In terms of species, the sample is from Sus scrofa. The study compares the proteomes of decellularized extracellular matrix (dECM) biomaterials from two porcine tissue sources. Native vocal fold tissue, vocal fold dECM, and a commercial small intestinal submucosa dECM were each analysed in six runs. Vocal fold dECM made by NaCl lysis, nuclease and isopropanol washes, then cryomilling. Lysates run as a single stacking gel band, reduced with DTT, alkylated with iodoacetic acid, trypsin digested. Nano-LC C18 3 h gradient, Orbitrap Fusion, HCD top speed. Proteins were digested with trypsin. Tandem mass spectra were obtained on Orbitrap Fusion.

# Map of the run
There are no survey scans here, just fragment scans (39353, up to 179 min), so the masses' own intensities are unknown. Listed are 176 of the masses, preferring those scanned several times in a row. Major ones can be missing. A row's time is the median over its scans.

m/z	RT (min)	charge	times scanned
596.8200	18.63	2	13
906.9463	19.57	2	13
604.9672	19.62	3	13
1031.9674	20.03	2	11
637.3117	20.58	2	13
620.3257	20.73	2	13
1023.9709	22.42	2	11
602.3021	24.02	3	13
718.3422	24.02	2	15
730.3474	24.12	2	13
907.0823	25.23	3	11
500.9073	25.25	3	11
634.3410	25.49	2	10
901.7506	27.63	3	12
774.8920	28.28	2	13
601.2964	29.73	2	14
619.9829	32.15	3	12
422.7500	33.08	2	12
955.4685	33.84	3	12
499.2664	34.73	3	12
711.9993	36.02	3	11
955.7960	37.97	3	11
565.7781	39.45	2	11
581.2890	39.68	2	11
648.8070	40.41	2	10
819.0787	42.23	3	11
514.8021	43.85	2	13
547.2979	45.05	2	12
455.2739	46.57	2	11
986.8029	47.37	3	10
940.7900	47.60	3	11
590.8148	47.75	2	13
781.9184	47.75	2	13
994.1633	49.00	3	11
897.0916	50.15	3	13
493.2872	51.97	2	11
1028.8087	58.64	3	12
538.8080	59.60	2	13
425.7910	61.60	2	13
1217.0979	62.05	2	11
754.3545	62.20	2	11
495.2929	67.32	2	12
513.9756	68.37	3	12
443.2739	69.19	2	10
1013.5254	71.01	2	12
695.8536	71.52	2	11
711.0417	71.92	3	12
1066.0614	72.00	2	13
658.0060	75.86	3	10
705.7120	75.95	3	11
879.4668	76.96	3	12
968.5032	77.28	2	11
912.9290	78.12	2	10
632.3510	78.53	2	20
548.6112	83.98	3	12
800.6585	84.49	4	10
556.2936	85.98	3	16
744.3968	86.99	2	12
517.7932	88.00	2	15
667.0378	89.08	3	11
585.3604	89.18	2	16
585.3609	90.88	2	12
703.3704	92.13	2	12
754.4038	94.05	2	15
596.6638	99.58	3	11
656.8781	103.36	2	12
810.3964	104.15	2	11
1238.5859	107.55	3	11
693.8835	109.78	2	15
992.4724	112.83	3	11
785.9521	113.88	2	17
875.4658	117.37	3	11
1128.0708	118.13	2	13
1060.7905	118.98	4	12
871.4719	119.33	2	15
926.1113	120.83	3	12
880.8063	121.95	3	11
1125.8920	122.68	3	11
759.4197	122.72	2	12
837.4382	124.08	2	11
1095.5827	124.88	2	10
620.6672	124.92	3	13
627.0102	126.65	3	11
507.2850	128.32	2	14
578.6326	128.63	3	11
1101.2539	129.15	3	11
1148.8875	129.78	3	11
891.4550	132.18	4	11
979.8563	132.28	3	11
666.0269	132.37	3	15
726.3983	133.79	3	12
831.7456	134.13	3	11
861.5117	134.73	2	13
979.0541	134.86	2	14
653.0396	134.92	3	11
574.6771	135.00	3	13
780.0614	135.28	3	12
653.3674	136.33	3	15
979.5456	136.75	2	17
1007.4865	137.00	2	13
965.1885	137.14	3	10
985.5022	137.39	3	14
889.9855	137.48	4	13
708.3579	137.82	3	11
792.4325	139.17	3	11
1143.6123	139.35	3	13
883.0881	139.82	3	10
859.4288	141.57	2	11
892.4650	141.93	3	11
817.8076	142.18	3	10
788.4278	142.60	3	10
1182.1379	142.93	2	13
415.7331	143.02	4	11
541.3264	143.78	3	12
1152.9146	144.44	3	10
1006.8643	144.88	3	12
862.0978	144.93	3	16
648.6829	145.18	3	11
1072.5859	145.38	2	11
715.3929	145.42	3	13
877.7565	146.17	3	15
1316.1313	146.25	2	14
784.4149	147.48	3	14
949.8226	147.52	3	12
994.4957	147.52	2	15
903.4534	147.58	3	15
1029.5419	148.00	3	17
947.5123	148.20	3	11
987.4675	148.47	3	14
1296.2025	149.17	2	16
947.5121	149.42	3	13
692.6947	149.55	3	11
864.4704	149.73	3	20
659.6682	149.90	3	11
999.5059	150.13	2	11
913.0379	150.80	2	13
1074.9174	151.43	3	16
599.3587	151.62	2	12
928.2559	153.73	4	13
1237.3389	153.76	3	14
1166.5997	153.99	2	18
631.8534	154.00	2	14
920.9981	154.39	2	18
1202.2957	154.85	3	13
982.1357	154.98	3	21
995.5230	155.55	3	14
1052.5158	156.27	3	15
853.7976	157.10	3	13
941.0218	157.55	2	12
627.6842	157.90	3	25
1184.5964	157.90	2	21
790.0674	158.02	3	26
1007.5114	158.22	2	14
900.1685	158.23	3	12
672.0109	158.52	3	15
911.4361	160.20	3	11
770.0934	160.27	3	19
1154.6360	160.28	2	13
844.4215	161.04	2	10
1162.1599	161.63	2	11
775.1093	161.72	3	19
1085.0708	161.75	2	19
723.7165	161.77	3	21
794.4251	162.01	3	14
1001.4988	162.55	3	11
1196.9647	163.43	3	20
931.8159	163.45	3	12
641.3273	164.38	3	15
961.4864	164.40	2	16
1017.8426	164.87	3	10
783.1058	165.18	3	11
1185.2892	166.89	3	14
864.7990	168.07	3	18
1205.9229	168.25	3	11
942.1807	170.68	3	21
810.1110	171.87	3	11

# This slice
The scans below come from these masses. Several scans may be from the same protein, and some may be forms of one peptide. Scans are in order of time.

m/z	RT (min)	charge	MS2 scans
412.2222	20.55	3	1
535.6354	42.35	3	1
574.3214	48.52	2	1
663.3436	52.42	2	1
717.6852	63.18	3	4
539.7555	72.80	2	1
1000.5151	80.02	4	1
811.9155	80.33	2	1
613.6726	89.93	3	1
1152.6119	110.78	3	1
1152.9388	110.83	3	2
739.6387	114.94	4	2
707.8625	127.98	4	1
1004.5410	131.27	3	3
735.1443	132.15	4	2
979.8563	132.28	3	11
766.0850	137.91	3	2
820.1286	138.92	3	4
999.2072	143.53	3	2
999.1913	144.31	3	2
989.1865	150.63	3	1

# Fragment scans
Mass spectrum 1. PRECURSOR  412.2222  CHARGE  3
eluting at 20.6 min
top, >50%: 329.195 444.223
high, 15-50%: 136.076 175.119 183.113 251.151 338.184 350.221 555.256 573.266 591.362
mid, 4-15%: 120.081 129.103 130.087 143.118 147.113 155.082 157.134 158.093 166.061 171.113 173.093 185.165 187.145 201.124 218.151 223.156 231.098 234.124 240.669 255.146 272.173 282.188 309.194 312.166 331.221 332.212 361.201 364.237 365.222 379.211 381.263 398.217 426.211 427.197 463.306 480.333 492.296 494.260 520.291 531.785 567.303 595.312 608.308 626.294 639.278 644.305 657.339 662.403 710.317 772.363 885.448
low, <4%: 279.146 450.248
Explained peaks: 175.119 y1; 272.173 y2; 329.195 y3; 444.223 y4; 573.266 y5; 644.305 y6; 772.363 y7; 885.448 y8; 350.221 b3; 463.306 b4; 591.362 b5; 662.403 b6; 158.093 y1-NH3; 255.146 y2-NH3; 312.166 y3-NH3; 426.211 y4-H2O; 427.197 y4-NH3; 555.256 y5-H2O; 626.294 y6-H2O; 332.212 b3-H2O; 185.165 a2; 155.082 int. GP; 223.156 int. IH-CO; 251.151 int. IH; 364.237 int. IHI; 379.211 int. HIQ; 450.248 int. HIQA; 492.296 int. IHIQ
Proposed sequence: VIHIQAEN[Deamidated]GPR (0.99)
Protein: Hyaluronan and proteoglycan link protein 1 (HAPLN1, P10859)

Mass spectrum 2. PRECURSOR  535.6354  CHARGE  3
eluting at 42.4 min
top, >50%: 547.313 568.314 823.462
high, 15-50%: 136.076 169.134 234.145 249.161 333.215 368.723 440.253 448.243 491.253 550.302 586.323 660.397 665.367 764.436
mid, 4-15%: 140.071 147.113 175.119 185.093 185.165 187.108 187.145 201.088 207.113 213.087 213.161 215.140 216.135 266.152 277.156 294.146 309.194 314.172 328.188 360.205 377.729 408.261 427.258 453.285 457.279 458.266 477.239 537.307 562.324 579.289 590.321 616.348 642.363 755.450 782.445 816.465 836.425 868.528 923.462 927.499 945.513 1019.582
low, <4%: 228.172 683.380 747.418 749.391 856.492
Explained peaks: 147.113 y1; 234.145 y2; 333.215 y3; 448.243 y4; 547.313 y5; 660.397 y6; 823.462 y7; 1019.582 y9; 458.266 b4; 586.323 b5; 683.380 b6; 782.445 b7; 945.513 b8; 216.135 y2-H2O; 213.087 b2-H2O; 440.253 b4-H2O; 568.314 b5-H2O; 665.367 b6-H2O; 764.436 b7-H2O; 927.499 b8-H2O; 185.165 int. IV-CO; 187.108 int. VS; 213.161 int. IV; 228.172 int. VK; 249.161 int. YI-CO; 277.156 int. YI; 314.172 int. VDV; 328.188 int. IVD; 427.258 int. IVDV; 453.285 int. VKQP; 457.279 int. TVKQ; 491.253 int. YIVD; 136.076 Y immonium
Proposed sequence: ETVKQPVYIVDVSK (0.99)
Protein: NADH dehydrogenase [ubiquinone] 1 alpha subcomplex subunit 9, mitochondrial (NDUFA9, A0A287AE88)

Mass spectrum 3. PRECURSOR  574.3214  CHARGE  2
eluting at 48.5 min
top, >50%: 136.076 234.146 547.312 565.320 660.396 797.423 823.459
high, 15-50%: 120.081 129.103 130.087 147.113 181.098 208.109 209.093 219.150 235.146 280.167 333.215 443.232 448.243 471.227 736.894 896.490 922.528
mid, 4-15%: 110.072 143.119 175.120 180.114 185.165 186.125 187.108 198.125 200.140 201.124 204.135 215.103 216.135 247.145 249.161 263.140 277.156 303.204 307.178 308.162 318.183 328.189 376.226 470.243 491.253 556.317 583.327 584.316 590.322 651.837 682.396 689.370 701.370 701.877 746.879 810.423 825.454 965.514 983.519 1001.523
Against scan 2, the neutral mass is about 457.26 Da lighter. The peaks in common include that scan's y1, y2, y3, y4, y5, y6 and y7.
Explained peaks: 147.113 y1; 234.146 y2; 333.215 y3; 448.243 y4; 547.312 y5; 660.396 y6; 823.459 y7; 922.528 y8; 129.103 y1-H2O; 130.087 y1-NH3; 216.135 y2-H2O; 208.109 b2-H2O; 209.093 b2-NH3; 307.178 b3-H2O; 308.162 b3-NH3; 470.243 b4-H2O; 471.227 b4-NH3; 583.327 b5-H2O; 584.316 b5-NH3; 682.396 b6-H2O; 797.423 b7-H2O; 896.490 b8-H2O; 983.519 b9-H2O; 198.125 a2; 565.320 precursor-H2O++; 187.108 int. VS; 215.103 int. VD; 235.146 int. VY-CO; 249.161 int. YI-CO; 263.140 int. VY; 277.156 int. YI; 328.189 int. IVD; 376.226 int. VYI; 491.253 int. YIVD; 136.076 Y immonium
Proposed sequence: QPVYIVDVSK (0.99)
Protein: NADH dehydrogenase [ubiquinone] 1 alpha subcomplex subunit 9, mitochondrial (NDUFA9, A0A287AE88)

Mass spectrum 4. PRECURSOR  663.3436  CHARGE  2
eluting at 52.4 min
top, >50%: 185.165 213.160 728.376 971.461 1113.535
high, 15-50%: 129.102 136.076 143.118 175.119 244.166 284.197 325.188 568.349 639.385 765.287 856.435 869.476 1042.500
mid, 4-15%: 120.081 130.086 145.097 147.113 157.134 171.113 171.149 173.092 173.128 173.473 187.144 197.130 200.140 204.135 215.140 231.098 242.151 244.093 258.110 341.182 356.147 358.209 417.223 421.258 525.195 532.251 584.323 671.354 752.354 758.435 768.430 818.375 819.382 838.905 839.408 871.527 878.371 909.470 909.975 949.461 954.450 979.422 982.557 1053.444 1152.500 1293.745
Explained peaks: 175.119 y1; 421.258 y3; 584.323 y4; 671.354 y5; 728.376 y6; 856.435 y7; 971.461 y8; 1042.500 y9; 1113.535 y10; 213.160 b2; 284.197 b3; 839.408 y7-NH3; 185.165 a2; 244.093 int. DQ; 258.110 int. AAD; 120.081 F immonium; 136.076 Y immonium
Proposed sequence: VLAADQGSYFVR (0.99)
Protein: Perilipin-4 (A0A8D1HU09)

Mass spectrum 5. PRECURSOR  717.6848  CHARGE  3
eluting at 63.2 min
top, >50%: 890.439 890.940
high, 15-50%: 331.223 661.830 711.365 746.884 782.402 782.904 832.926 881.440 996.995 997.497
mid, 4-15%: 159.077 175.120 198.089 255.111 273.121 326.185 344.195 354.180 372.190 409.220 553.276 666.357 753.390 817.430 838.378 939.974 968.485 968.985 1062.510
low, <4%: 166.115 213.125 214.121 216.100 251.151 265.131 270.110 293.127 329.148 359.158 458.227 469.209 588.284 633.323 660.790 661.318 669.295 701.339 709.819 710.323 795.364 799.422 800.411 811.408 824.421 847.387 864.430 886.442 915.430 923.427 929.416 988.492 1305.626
Explained peaks: no ion series assigned
Proposed sequence: no peptide assigned

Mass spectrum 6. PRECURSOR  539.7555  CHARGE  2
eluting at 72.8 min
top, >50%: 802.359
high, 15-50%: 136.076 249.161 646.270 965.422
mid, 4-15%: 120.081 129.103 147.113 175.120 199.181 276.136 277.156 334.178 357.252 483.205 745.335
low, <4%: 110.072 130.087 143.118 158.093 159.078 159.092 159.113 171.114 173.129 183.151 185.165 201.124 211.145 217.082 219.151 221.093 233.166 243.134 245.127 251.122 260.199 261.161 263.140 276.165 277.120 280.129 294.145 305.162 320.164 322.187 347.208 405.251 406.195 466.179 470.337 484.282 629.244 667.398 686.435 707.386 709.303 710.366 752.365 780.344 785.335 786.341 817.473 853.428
Explained peaks: 175.120 y1; 322.187 y2; 483.205 y3; 646.270 y4; 745.335 y5; 802.359 y6; 965.422 y7; 277.156 b2; 334.178 b3; 158.093 y1-NH3; 305.162 y2-NH3; 466.179 y3-NH3; 629.244 y4-NH3; 785.335 y6-NH3; 249.161 a2; 221.093 int. YG; 263.140 int. VY; 320.164 int. YGV; 120.081 F immonium; 136.076 Y immonium
Proposed sequence: LYGVYC[Carboxymethyl]FR (0.99)
Protein: Hyaluronan and proteoglycan link protein 1 (HAPLN1, P10859)
Likely co-fragmented peptide: VAAEILEIADTSSGDK, charge 3, m/z 540.28; its peaks: 147.113 y1; 171.114 b2; 406.195 y4; 484.282 b5; 709.303 y7; 780.344 y8

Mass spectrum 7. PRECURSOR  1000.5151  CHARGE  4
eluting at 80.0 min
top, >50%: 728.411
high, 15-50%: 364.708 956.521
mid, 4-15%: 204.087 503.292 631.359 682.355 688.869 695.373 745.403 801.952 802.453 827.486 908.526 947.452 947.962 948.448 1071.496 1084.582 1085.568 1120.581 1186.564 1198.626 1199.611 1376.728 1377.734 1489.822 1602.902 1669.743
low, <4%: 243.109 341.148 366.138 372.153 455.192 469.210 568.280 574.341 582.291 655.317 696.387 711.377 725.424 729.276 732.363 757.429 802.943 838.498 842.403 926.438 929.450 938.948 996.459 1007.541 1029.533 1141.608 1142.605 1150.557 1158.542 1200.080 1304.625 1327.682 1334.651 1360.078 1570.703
Explained peaks: 503.292 y5; 574.341 y6; 631.359 y7; 728.411 y8; 364.708 y8++; 827.486 y9; 956.521 y10; 1084.582 y11; 1141.608 y12; 1198.626 y13; 1029.533 y22++; 1150.557 y24++; 908.526 b8; 1376.728 b12; 688.869 b12++; 1489.822 b13; 745.403 b13++; 1602.902 b14; 801.952 b14++; 1085.568 b19++; 711.377 y8-NH3; 1120.581 b20-NH3++; 243.109 int. NQ; 341.148 int. PDQ; 372.153 int. DQQ; 455.192 int. PNQD; 469.210 int. PDQQ; 568.280 int. PNQDL; 582.291 int. PDQQL; 695.373 int. PDQQLL; 802.453 b14++ isotope; 1142.605 y12 isotope; 1377.734 b12 isotope
Proposed sequence: LIEKPQQAPDQQLLPNQDLSSTVEGAGGQEVPGAGALSR (0.90)
Protein: Perilipin-4 (A0A8D1HU09)

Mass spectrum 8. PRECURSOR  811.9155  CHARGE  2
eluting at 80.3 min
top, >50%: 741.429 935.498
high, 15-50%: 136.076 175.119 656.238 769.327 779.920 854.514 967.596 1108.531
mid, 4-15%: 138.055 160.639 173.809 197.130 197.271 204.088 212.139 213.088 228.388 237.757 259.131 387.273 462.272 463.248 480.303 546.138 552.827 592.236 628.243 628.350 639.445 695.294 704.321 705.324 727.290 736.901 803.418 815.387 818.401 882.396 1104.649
Explained peaks: 175.119 y1; 387.273 y3; 741.429 y7; 854.514 y8; 967.596 y9; 1104.649 y10; 552.827 y10++; 656.238 b5; 769.327 b6; 882.396 b7; 592.236 b5-CH4SO; 705.324 b6-CH4SO; 818.401 b7-CH4SO; 628.243 a5; 779.920 precursor-CH4SO++
Proposed sequence: [Acetyl]-M[Oxidation]EEAHLLPAADVLR (0.90)
Protein: Sarcoplasmic/endoplasmic reticulum calcium ATPase 3 (ATP2A3, O77696)

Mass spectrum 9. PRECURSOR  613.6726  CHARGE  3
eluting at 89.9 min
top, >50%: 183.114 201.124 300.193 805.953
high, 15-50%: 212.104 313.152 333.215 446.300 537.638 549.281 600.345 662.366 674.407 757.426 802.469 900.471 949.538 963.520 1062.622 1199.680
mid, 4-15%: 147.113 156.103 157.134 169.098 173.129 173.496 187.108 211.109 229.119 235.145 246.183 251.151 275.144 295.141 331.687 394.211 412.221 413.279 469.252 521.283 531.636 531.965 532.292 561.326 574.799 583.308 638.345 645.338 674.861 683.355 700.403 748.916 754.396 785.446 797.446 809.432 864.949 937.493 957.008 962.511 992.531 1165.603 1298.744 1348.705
Explained peaks: 147.113 y1; 246.183 y2; 333.215 y3; 446.300 y4; 561.326 y5; 674.407 y6; 802.469 y7; 949.538 y8; 1062.622 y9; 1199.680 y10; 600.345 y10++; 1298.744 y11; 700.403 y12++; 757.426 y13++; 805.953 y14++; 537.638 y14+++; 229.119 b2; 1165.603 b10; 583.308 b10++; 785.446 y7-NH3; 748.916 y13-NH3++; 797.446 y14-NH3++; 211.109 b2-H2O; 201.124 a2; 169.098 int. SV-H2O; 187.108 int. SV; 212.104 int. PN; 251.151 int. HL; 295.141 int. PNT-H2O; 300.193 int. ISV; 313.152 int. PNT; 412.221 int. VPNT; 549.281 int. PNTVH; 662.366 int. PNTVHL
Proposed sequence: EVPNTVHLFQLDISVK (0.99)
Protein: NADH dehydrogenase [ubiquinone] 1 alpha subcomplex subunit 6 (A0A8D0Z0K9)

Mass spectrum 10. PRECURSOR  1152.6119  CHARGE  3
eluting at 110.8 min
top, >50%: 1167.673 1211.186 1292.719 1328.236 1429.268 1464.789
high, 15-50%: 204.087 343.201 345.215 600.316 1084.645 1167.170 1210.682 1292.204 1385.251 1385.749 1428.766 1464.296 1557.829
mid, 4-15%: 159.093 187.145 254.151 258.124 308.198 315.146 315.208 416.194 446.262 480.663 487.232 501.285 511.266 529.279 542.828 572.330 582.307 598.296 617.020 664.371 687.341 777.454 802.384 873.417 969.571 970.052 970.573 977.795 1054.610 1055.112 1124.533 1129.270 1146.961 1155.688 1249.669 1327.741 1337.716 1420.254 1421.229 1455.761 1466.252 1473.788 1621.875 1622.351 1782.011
Explained peaks: 345.215 y3; 446.262 y4; 664.371 y6; 777.454 y7; 1084.645 y10; 542.828 y10++; 1155.688 y11; 1782.011 y17; 969.571 y18++; 1054.610 y20++; 1167.170 y22++; 1210.682 y23++; 1292.204 y24++; 1327.741 y25++; 1385.251 y26++; 1428.766 y27++; 1464.296 y28++; 343.201 b4; 529.279 b5; 600.316 b6; 687.341 b7; 802.384 b8; 873.417 b9; 970.573 y9-NH3; 1455.761 y14-NH3; 1420.254 y27-NH3++; 254.151 b3-H2O; 511.266 b5-H2O; 582.307 b6-H2O; 187.145 a2; 501.285 a5; 258.124 int. AW; 308.198 int. PPI; 315.146 int. GAW; 416.194 int. TGAW; 159.093 W immonium; 1055.112 y20++ isotope; 1167.673 y22++ isotope; 1211.186 y23++ isotope; 1385.749 y26++ isotope; 1429.268 y27++ isotope
Proposed sequence: LTGAWASDAYSPQGLRPLVSTEAPPIIFATPTK (0.99)
Protein: Cytochrome c oxidase subunit 7A2-like, mitochondrial (COX7A2L, A0A8D1LT61)

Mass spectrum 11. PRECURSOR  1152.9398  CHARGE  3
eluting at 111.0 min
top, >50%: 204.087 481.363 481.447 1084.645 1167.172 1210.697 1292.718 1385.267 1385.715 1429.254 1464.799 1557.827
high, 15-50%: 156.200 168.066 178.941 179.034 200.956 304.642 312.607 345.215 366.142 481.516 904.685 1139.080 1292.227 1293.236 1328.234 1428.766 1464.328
Explained peaks: no ion series assigned
Proposed sequence: unknown

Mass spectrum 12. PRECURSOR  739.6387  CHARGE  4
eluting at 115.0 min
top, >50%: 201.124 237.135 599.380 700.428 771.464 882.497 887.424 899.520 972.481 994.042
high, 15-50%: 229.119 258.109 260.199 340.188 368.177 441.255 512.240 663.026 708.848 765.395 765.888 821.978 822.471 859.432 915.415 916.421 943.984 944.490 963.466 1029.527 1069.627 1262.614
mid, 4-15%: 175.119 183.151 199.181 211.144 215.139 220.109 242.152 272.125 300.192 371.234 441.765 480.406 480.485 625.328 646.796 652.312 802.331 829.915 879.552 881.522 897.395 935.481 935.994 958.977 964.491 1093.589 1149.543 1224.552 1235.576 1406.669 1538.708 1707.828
Explained peaks: 260.199 y2; 599.380 y5; 300.192 y5++; 700.428 y6; 771.464 y7; 899.520 y8; 1069.627 y10; 237.135 b2; 368.177 b3; 802.331 b7; 915.415 b8; 1149.543 b10; 1262.614 b11; 708.848 b13++; 765.395 b14++; 829.915 b15++; 887.424 b16++; 943.984 b17++; 972.481 b18++; 371.234 y3-H2O; 881.522 y8-H2O; 882.497 y8-NH3; 441.255 y8-H2O++; 897.395 b8-H2O; 963.466 b18-H2O++; 340.188 a3; 183.151 int. LP-CO; 201.124 int. DL-CO; 211.144 int. LP; 215.139 int. TL; 229.119 int. DL; 242.152 int. IQ; 512.240 int. PGLED; 625.328 int. PGLEDL; 916.421 b8 isotope; 944.490 b17++ isotope
Proposed sequence: VHMSDMTLPHLPGLEDLGIQATPLELK (0.99)
Protein: NADH dehydrogenase [ubiquinone] 1 alpha subcomplex subunit 9, mitochondrial (NDUFA9, A0A287AE88)

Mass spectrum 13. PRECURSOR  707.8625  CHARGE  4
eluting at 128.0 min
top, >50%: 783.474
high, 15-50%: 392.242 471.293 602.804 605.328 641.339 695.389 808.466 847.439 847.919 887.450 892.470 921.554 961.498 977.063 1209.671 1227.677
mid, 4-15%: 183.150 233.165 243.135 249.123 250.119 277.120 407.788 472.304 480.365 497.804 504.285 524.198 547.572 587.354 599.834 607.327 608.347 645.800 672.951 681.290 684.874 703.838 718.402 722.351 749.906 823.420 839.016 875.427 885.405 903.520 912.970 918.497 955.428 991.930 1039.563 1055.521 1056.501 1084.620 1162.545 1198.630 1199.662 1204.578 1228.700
Explained peaks: 471.293 y4; 608.347 y5; 695.389 y6; 808.466 y7; 921.554 y8; 1084.620 y9; 599.834 y10++; 684.874 y12++; 887.450 y15++; 892.470 b8; 1055.521 b9; 875.427 b8-NH3; 504.285 int. NYLL
Proposed sequence: GIENVHLEYFEEAVNYLLSHPQVK (0.90)
Protein: ACOT2 thioesterase (A0A8D0WMV5)

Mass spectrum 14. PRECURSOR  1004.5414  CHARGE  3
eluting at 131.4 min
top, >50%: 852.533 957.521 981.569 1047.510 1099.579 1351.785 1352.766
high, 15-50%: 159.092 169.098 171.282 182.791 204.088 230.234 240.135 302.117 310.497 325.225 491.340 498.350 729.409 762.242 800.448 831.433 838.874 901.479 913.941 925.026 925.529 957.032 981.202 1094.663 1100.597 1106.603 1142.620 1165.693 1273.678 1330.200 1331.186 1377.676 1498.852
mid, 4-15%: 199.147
Explained peaks: 852.533 y7; 981.569 y8; 1094.663 y9; 1165.693 y10; 1351.785 y11; 1498.852 y12; 957.032 y16++; 1106.603 y19++; 1330.200 y24++; 169.098 b2; 240.135 b3; 1099.579 b12; 925.026 y16-CH4SO++; 302.117 int. PM[Oxidation]G; 159.092 W immonium; 925.529 y16-CH4SO++ isotope
Proposed sequence: APALGGSFVGLEPM[Oxidation]GLFWALEPEKPLLR (0.90)
Protein: ACOT2 thioesterase (A0A8D0WMV5)

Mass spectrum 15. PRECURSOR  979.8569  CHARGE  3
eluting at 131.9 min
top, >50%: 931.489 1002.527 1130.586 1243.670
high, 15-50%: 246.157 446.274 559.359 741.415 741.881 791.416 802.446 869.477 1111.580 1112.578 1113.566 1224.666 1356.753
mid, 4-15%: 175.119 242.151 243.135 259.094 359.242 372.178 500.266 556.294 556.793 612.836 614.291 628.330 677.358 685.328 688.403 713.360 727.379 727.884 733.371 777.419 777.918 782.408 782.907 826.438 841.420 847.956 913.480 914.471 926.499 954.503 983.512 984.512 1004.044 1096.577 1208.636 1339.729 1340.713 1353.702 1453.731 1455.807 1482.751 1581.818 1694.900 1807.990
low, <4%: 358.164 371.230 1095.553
Explained peaks: 175.119 y1; 246.157 y2; 359.242 y3; 446.274 y4; 559.359 y5; 688.403 y6; 802.446 y7; 931.489 y8; 1002.527 y9; 1130.586 y10; 1243.670 y11; 1356.753 y12; 371.230 b3; 628.330 b5; 741.415 b6; 869.477 b7; 926.499 b8; 983.512 b9; 1111.580 b10; 556.294 b10++; 1224.666 b11; 612.836 b11++; 1353.702 b12; 677.358 b12++; 1482.751 b13; 741.881 b13++; 1581.818 b14; 791.416 b14++; 1694.900 b15; 847.956 b15++; 1807.990 b16; 1004.044 b18++; 913.480 y8-H2O; 914.471 y8-NH3; 984.512 y9-H2O; 1112.578 y10-H2O; 1113.566 y10-NH3; 556.793 y10-H2O++; 1339.729 y12-NH3; 733.371 b13-NH3++; 782.408 b14-H2O++; 782.907 b14-NH3++; 242.151 int. QL; 243.135 int. LE; 259.094 int. EE; 358.164 int. EEV; 372.178 int. LEE
Proposed sequence: KLEEQLQGGQIEEVILQAENELSLAR (0.99)
Protein: NADH dehydrogenase [ubiquinone] 1 alpha subcomplex subunit 5 (A0A8D0XSP9)

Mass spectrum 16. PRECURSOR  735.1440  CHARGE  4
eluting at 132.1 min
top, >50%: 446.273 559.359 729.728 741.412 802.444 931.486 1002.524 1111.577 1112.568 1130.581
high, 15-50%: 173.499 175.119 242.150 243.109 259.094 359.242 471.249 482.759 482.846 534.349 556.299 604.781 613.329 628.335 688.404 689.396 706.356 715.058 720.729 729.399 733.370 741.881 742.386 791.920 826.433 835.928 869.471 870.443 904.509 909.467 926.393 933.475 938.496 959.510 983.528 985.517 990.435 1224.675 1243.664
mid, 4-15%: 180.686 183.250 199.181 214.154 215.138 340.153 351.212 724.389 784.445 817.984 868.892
The same neutral mass as scan 15, at another charge and at about the same time. Shared peaks include that scan's y4, y5, y6, y7, y8, y9, y10 and y11.
Explained peaks: 175.119 y1; 359.242 y3; 446.273 y4; 559.359 y5; 688.404 y6; 802.444 y7; 931.486 y8; 1002.524 y9; 1130.581 y10; 1243.664 y11; 628.335 b5; 741.412 b6; 869.471 b7; 983.528 b9; 1111.577 b10; 556.299 b10++; 1224.675 b11; 741.881 b13++; 904.509 b16++; 784.445 y7-H2O; 1112.568 y10-H2O; 613.329 y11-H2O++; 724.389 b6-NH3; 909.467 b8-NH3; 733.370 b13-NH3++; 959.510 b17-H2O++; 214.154 int. QL-CO; 242.150 int. QL; 243.109 int. QGG; 259.094 int. EE; 471.249 int. IEEV; 742.386 b13++ isotope
Proposed sequence: KLEEQLQGGQIEEVILQAENELSLAR (0.99)
Protein: NADH dehydrogenase [ubiquinone] 1 alpha subcomplex subunit 5 (A0A8D0XSP9)

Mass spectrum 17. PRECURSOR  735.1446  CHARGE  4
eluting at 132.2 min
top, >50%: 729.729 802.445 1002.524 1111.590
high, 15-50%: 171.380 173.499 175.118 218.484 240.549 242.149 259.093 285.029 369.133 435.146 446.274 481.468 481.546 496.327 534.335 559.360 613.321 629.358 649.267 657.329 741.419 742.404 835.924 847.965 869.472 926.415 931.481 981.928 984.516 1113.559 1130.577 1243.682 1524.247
The same neutral mass as scan 15, at another charge and at about the same time. Shared peaks include that scan's y1, y4, y5, y7, y8, y9, y10 and y11.
Explained peaks: 175.118 y1; 446.274 y4; 559.360 y5; 802.445 y7; 931.481 y8; 1002.524 y9; 1130.577 y10; 1243.682 y11; 741.419 b6; 869.472 b7; 1111.590 b10; 847.965 b15++; 984.516 y9-H2O; 1113.559 y10-NH3; 613.321 y11-H2O++; 242.149 int. QL; 259.093 int. EE
Proposed sequence: KLEEQLQGGQIEEVILQAENELSLAR (0.90)
Protein: NADH dehydrogenase [ubiquinone] 1 alpha subcomplex subunit 5 (A0A8D0XSP9)

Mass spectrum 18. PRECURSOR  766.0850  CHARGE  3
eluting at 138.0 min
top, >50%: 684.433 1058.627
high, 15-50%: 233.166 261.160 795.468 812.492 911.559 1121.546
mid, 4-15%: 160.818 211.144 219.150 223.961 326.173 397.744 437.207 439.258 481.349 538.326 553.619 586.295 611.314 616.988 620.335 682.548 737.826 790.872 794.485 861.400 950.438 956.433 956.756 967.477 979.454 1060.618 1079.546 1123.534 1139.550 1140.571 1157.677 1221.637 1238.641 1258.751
Explained peaks: 684.433 y6; 812.492 y7; 911.559 y8; 1058.627 y9; 1258.751 y11; 261.160 b2; 967.477 b10; 1139.550 b12; 1238.641 b13; 794.485 y7-H2O; 795.468 y7-NH3; 397.744 y7-H2O++; 1121.546 b12-H2O; 233.166 a2; 211.144 int. PL; 326.173 int. PLD; 439.258 int. PLDL; 538.326 int. PLDLV
Proposed sequence: FLFGGLAGM[Oxidation]GATVFVQPLDLVK (0.90)
Protein: a variant or close relative of Mitochondrial 2-oxoglutarate/malate carrier protein (SLC25A11, F1RFX9)

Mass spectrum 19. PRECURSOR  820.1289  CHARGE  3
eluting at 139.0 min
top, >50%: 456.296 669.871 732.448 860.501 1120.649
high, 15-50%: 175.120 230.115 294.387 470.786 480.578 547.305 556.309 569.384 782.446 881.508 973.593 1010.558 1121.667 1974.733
Explained peaks: 175.120 y1; 456.296 y4; 569.384 y5; 732.448 y6; 860.501 y7; 973.593 y8; 1120.649 y9; 782.446 b8; 881.508 b9; 1010.558 b10; 230.115 int. TQ
Proposed sequence: TPLTAQGIVETQVFLQYLPAIR (0.90)
Protein: G protein subunit alpha 13 (GNA13, A0A8D1KZL0)

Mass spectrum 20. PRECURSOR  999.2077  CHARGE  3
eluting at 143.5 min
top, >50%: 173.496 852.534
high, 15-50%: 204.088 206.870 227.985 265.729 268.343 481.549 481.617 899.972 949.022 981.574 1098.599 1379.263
Compared with scan 14, this peptide measures about 16.00 Da lighter. The peaks in common include that scan's y7 and y8. Shifted by that mass, divided by the ion's charge: scan 14's y16++ to 949.022, y19++ to 1098.599.
Explained peaks: 852.534 y7; 981.574 y8; 949.022 y16++; 1098.599 y19++
Proposed sequence: APALGGSFVGLEPMGLFWALEPEKPLLR (0.60)
Protein: ACOT2 thioesterase (A0A8D0WMV5), if the peptide is right

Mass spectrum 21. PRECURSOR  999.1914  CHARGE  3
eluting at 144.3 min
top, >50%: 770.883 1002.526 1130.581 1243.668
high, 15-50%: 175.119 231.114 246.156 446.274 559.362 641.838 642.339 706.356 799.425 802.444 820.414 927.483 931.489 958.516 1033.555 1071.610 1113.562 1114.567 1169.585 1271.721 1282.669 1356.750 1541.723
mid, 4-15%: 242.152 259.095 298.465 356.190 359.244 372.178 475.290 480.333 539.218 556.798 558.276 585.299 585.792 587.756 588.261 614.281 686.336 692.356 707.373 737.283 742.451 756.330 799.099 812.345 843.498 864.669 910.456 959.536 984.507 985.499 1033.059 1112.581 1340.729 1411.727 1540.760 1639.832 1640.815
Against scan 17, the neutral mass is about 58.00 Da heavier. The peaks in common include scan 17's y1, y4, y5, y7, y8, y9, y10 and y11. Moved by the same mass: that scan's b6 to 799.425, b7 to 927.483, b10 to 1169.585.
Explained peaks: 175.119 y1; 246.156 y2; 359.244 y3; 446.274 y4; 559.362 y5; 802.444 y7; 931.489 y8; 1002.526 y9; 1130.581 y10; 1243.668 y11; 1356.750 y12; 558.276 b4; 686.336 b5; 799.425 b6; 927.483 b7; 984.507 b8; 1169.585 b10; 585.299 b10++; 1282.669 b11; 641.838 b11++; 1411.727 b12; 706.356 b12++; 1540.760 b13; 770.883 b13++; 1639.832 b14; 820.414 b14++; 1033.059 b18++; 985.499 y9-NH3; 1112.581 y10-H2O; 1113.562 y10-NH3; 556.798 y10-H2O++; 910.456 b7-NH3; 242.152 int. QL; 259.095 int. EE; 372.178 int. LEE; 642.339 b11++ isotope; 1033.555 b18++ isotope; 1114.567 y10-NH3 isotope
Proposed sequence: K[Carboxymethyl]LEEQLQGGQIEEVILQAENELSLAR (0.70)
Protein: NADH dehydrogenase [ubiquinone] 1 alpha subcomplex subunit 5 (A0A8D0XSP9), if the peptide is right

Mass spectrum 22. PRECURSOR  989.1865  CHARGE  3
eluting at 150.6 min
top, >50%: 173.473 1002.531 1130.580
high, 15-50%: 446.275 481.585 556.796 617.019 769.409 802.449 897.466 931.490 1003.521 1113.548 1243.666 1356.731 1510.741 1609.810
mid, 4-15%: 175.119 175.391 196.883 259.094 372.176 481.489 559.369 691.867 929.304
Explained peaks: 175.119 y1; 446.275 y4; 802.449 y7; 931.490 y8; 1002.531 y9; 1130.580 y10; 1243.666 y11; 1356.731 y12; 769.409 b6; 897.466 b7; 1510.741 b13; 1609.810 b14; 1113.548 y10-NH3; 556.796 y10-H2O++; 259.094 int. EE; 372.176 int. LEE
Proposed sequence: [Formyl]-KLEEQLQGGQIEEVILQAENELSLAR (0.35)
Protein: NADH dehydrogenase [ubiquinone] 1 alpha subcomplex subunit 5 (A0A8D0XSP9), if the peptide is right

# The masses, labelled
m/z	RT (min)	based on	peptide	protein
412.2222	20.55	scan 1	VIHIQAEN[Deamidated]GPR	HAPLN1
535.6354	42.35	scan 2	ETVKQPVYIVDVSK	NDUFA9
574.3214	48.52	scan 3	QPVYIVDVSK	NDUFA9
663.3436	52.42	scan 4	VLAADQGSYFVR	Perilipin-4 (A0A8D1HU09)
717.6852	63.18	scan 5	no label	-
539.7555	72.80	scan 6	LYGVYC[Carboxymethyl]FR	HAPLN1
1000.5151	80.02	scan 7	LIEKPQQAPDQQLLPNQDLSSTVEGAGGQEVPGAGALSR	Perilipin-4 (A0A8D1HU09)
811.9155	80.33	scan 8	[Acetyl]-M[Oxidation]EEAHLLPAADVLR	ATP2A3
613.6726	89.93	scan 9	EVPNTVHLFQLDISVK	NADH dehydrogenase [ubiquinone] 1 alpha subcomplex subunit 6 (A0A8D0Z0K9)
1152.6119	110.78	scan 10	LTGAWASDAYSPQGLRPLVSTEAPPIIFATPTK	COX7A2L
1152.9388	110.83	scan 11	no label	-
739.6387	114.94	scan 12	VHMSDMTLPHLPGLEDLGIQATPLELK	NDUFA9
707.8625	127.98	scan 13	GIENVHLEYFEEAVNYLLSHPQVK	ACOT2 thioesterase (A0A8D0WMV5)
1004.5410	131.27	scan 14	APALGGSFVGLEPM[Oxidation]GLFWALEPEKPLLR	ACOT2 thioesterase (A0A8D0WMV5)
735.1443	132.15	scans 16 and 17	KLEEQLQGGQIEEVILQAENELSLAR	NADH dehydrogenase [ubiquinone] 1 alpha subcomplex subunit 5 (A0A8D0XSP9)
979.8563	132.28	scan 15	KLEEQLQGGQIEEVILQAENELSLAR	NADH dehydrogenase [ubiquinone] 1 alpha subcomplex subunit 5 (A0A8D0XSP9)
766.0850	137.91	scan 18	FLFGGLAGM[Oxidation]GATVFVQPLDLVK	a variant or close relative of SLC25A11
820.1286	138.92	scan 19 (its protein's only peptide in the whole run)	TPLTAQGIVETQVFLQYLPAIR	GNA13 (rests on one peptide)
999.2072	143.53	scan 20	APALGGSFVGLEPMGLFWALEPEKPLLR (uncertain)	ACOT2 thioesterase (A0A8D0WMV5), if the peptide is right
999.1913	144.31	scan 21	K[Carboxymethyl]LEEQLQGGQIEEVILQAENELSLAR (uncertain)	NADH dehydrogenase [ubiquinone] 1 alpha subcomplex subunit 5 (A0A8D0XSP9), if the peptide is right
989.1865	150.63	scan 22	[Formyl]-KLEEQLQGGQIEEVILQAENELSLAR (only a guess)	NADH dehydrogenase [ubiquinone] 1 alpha subcomplex subunit 5 (A0A8D0XSP9), if the peptide is right

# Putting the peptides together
- Scans 1 and 6: 2 peptides of Hyaluronan and proteoglycan link protein 1 (HAPLN1, P10859). These scans cover residues 29-39 and 344-351 of its 354 residues.
- Scans 2, 3 and 12: 3 peptides of NADH dehydrogenase [ubiquinone] 1 alpha subcomplex subunit 9, mitochondrial (NDUFA9, A0A287AE88). These scans cover residues 234-247 and 352-378 of its 407 residues.
- Scans 4 and 7: 2 peptides of Perilipin-4 (A0A8D1HU09). These scans cover residues 1709-1720 and 1760-1798 of its 1899 residues.
- Scans 13 and 14: 2 peptides of ACOT2 thioesterase (A0A8D0WMV5). These scans cover residues 130-157 and 264-287 of its 486 residues. Scan 20 may belong here too.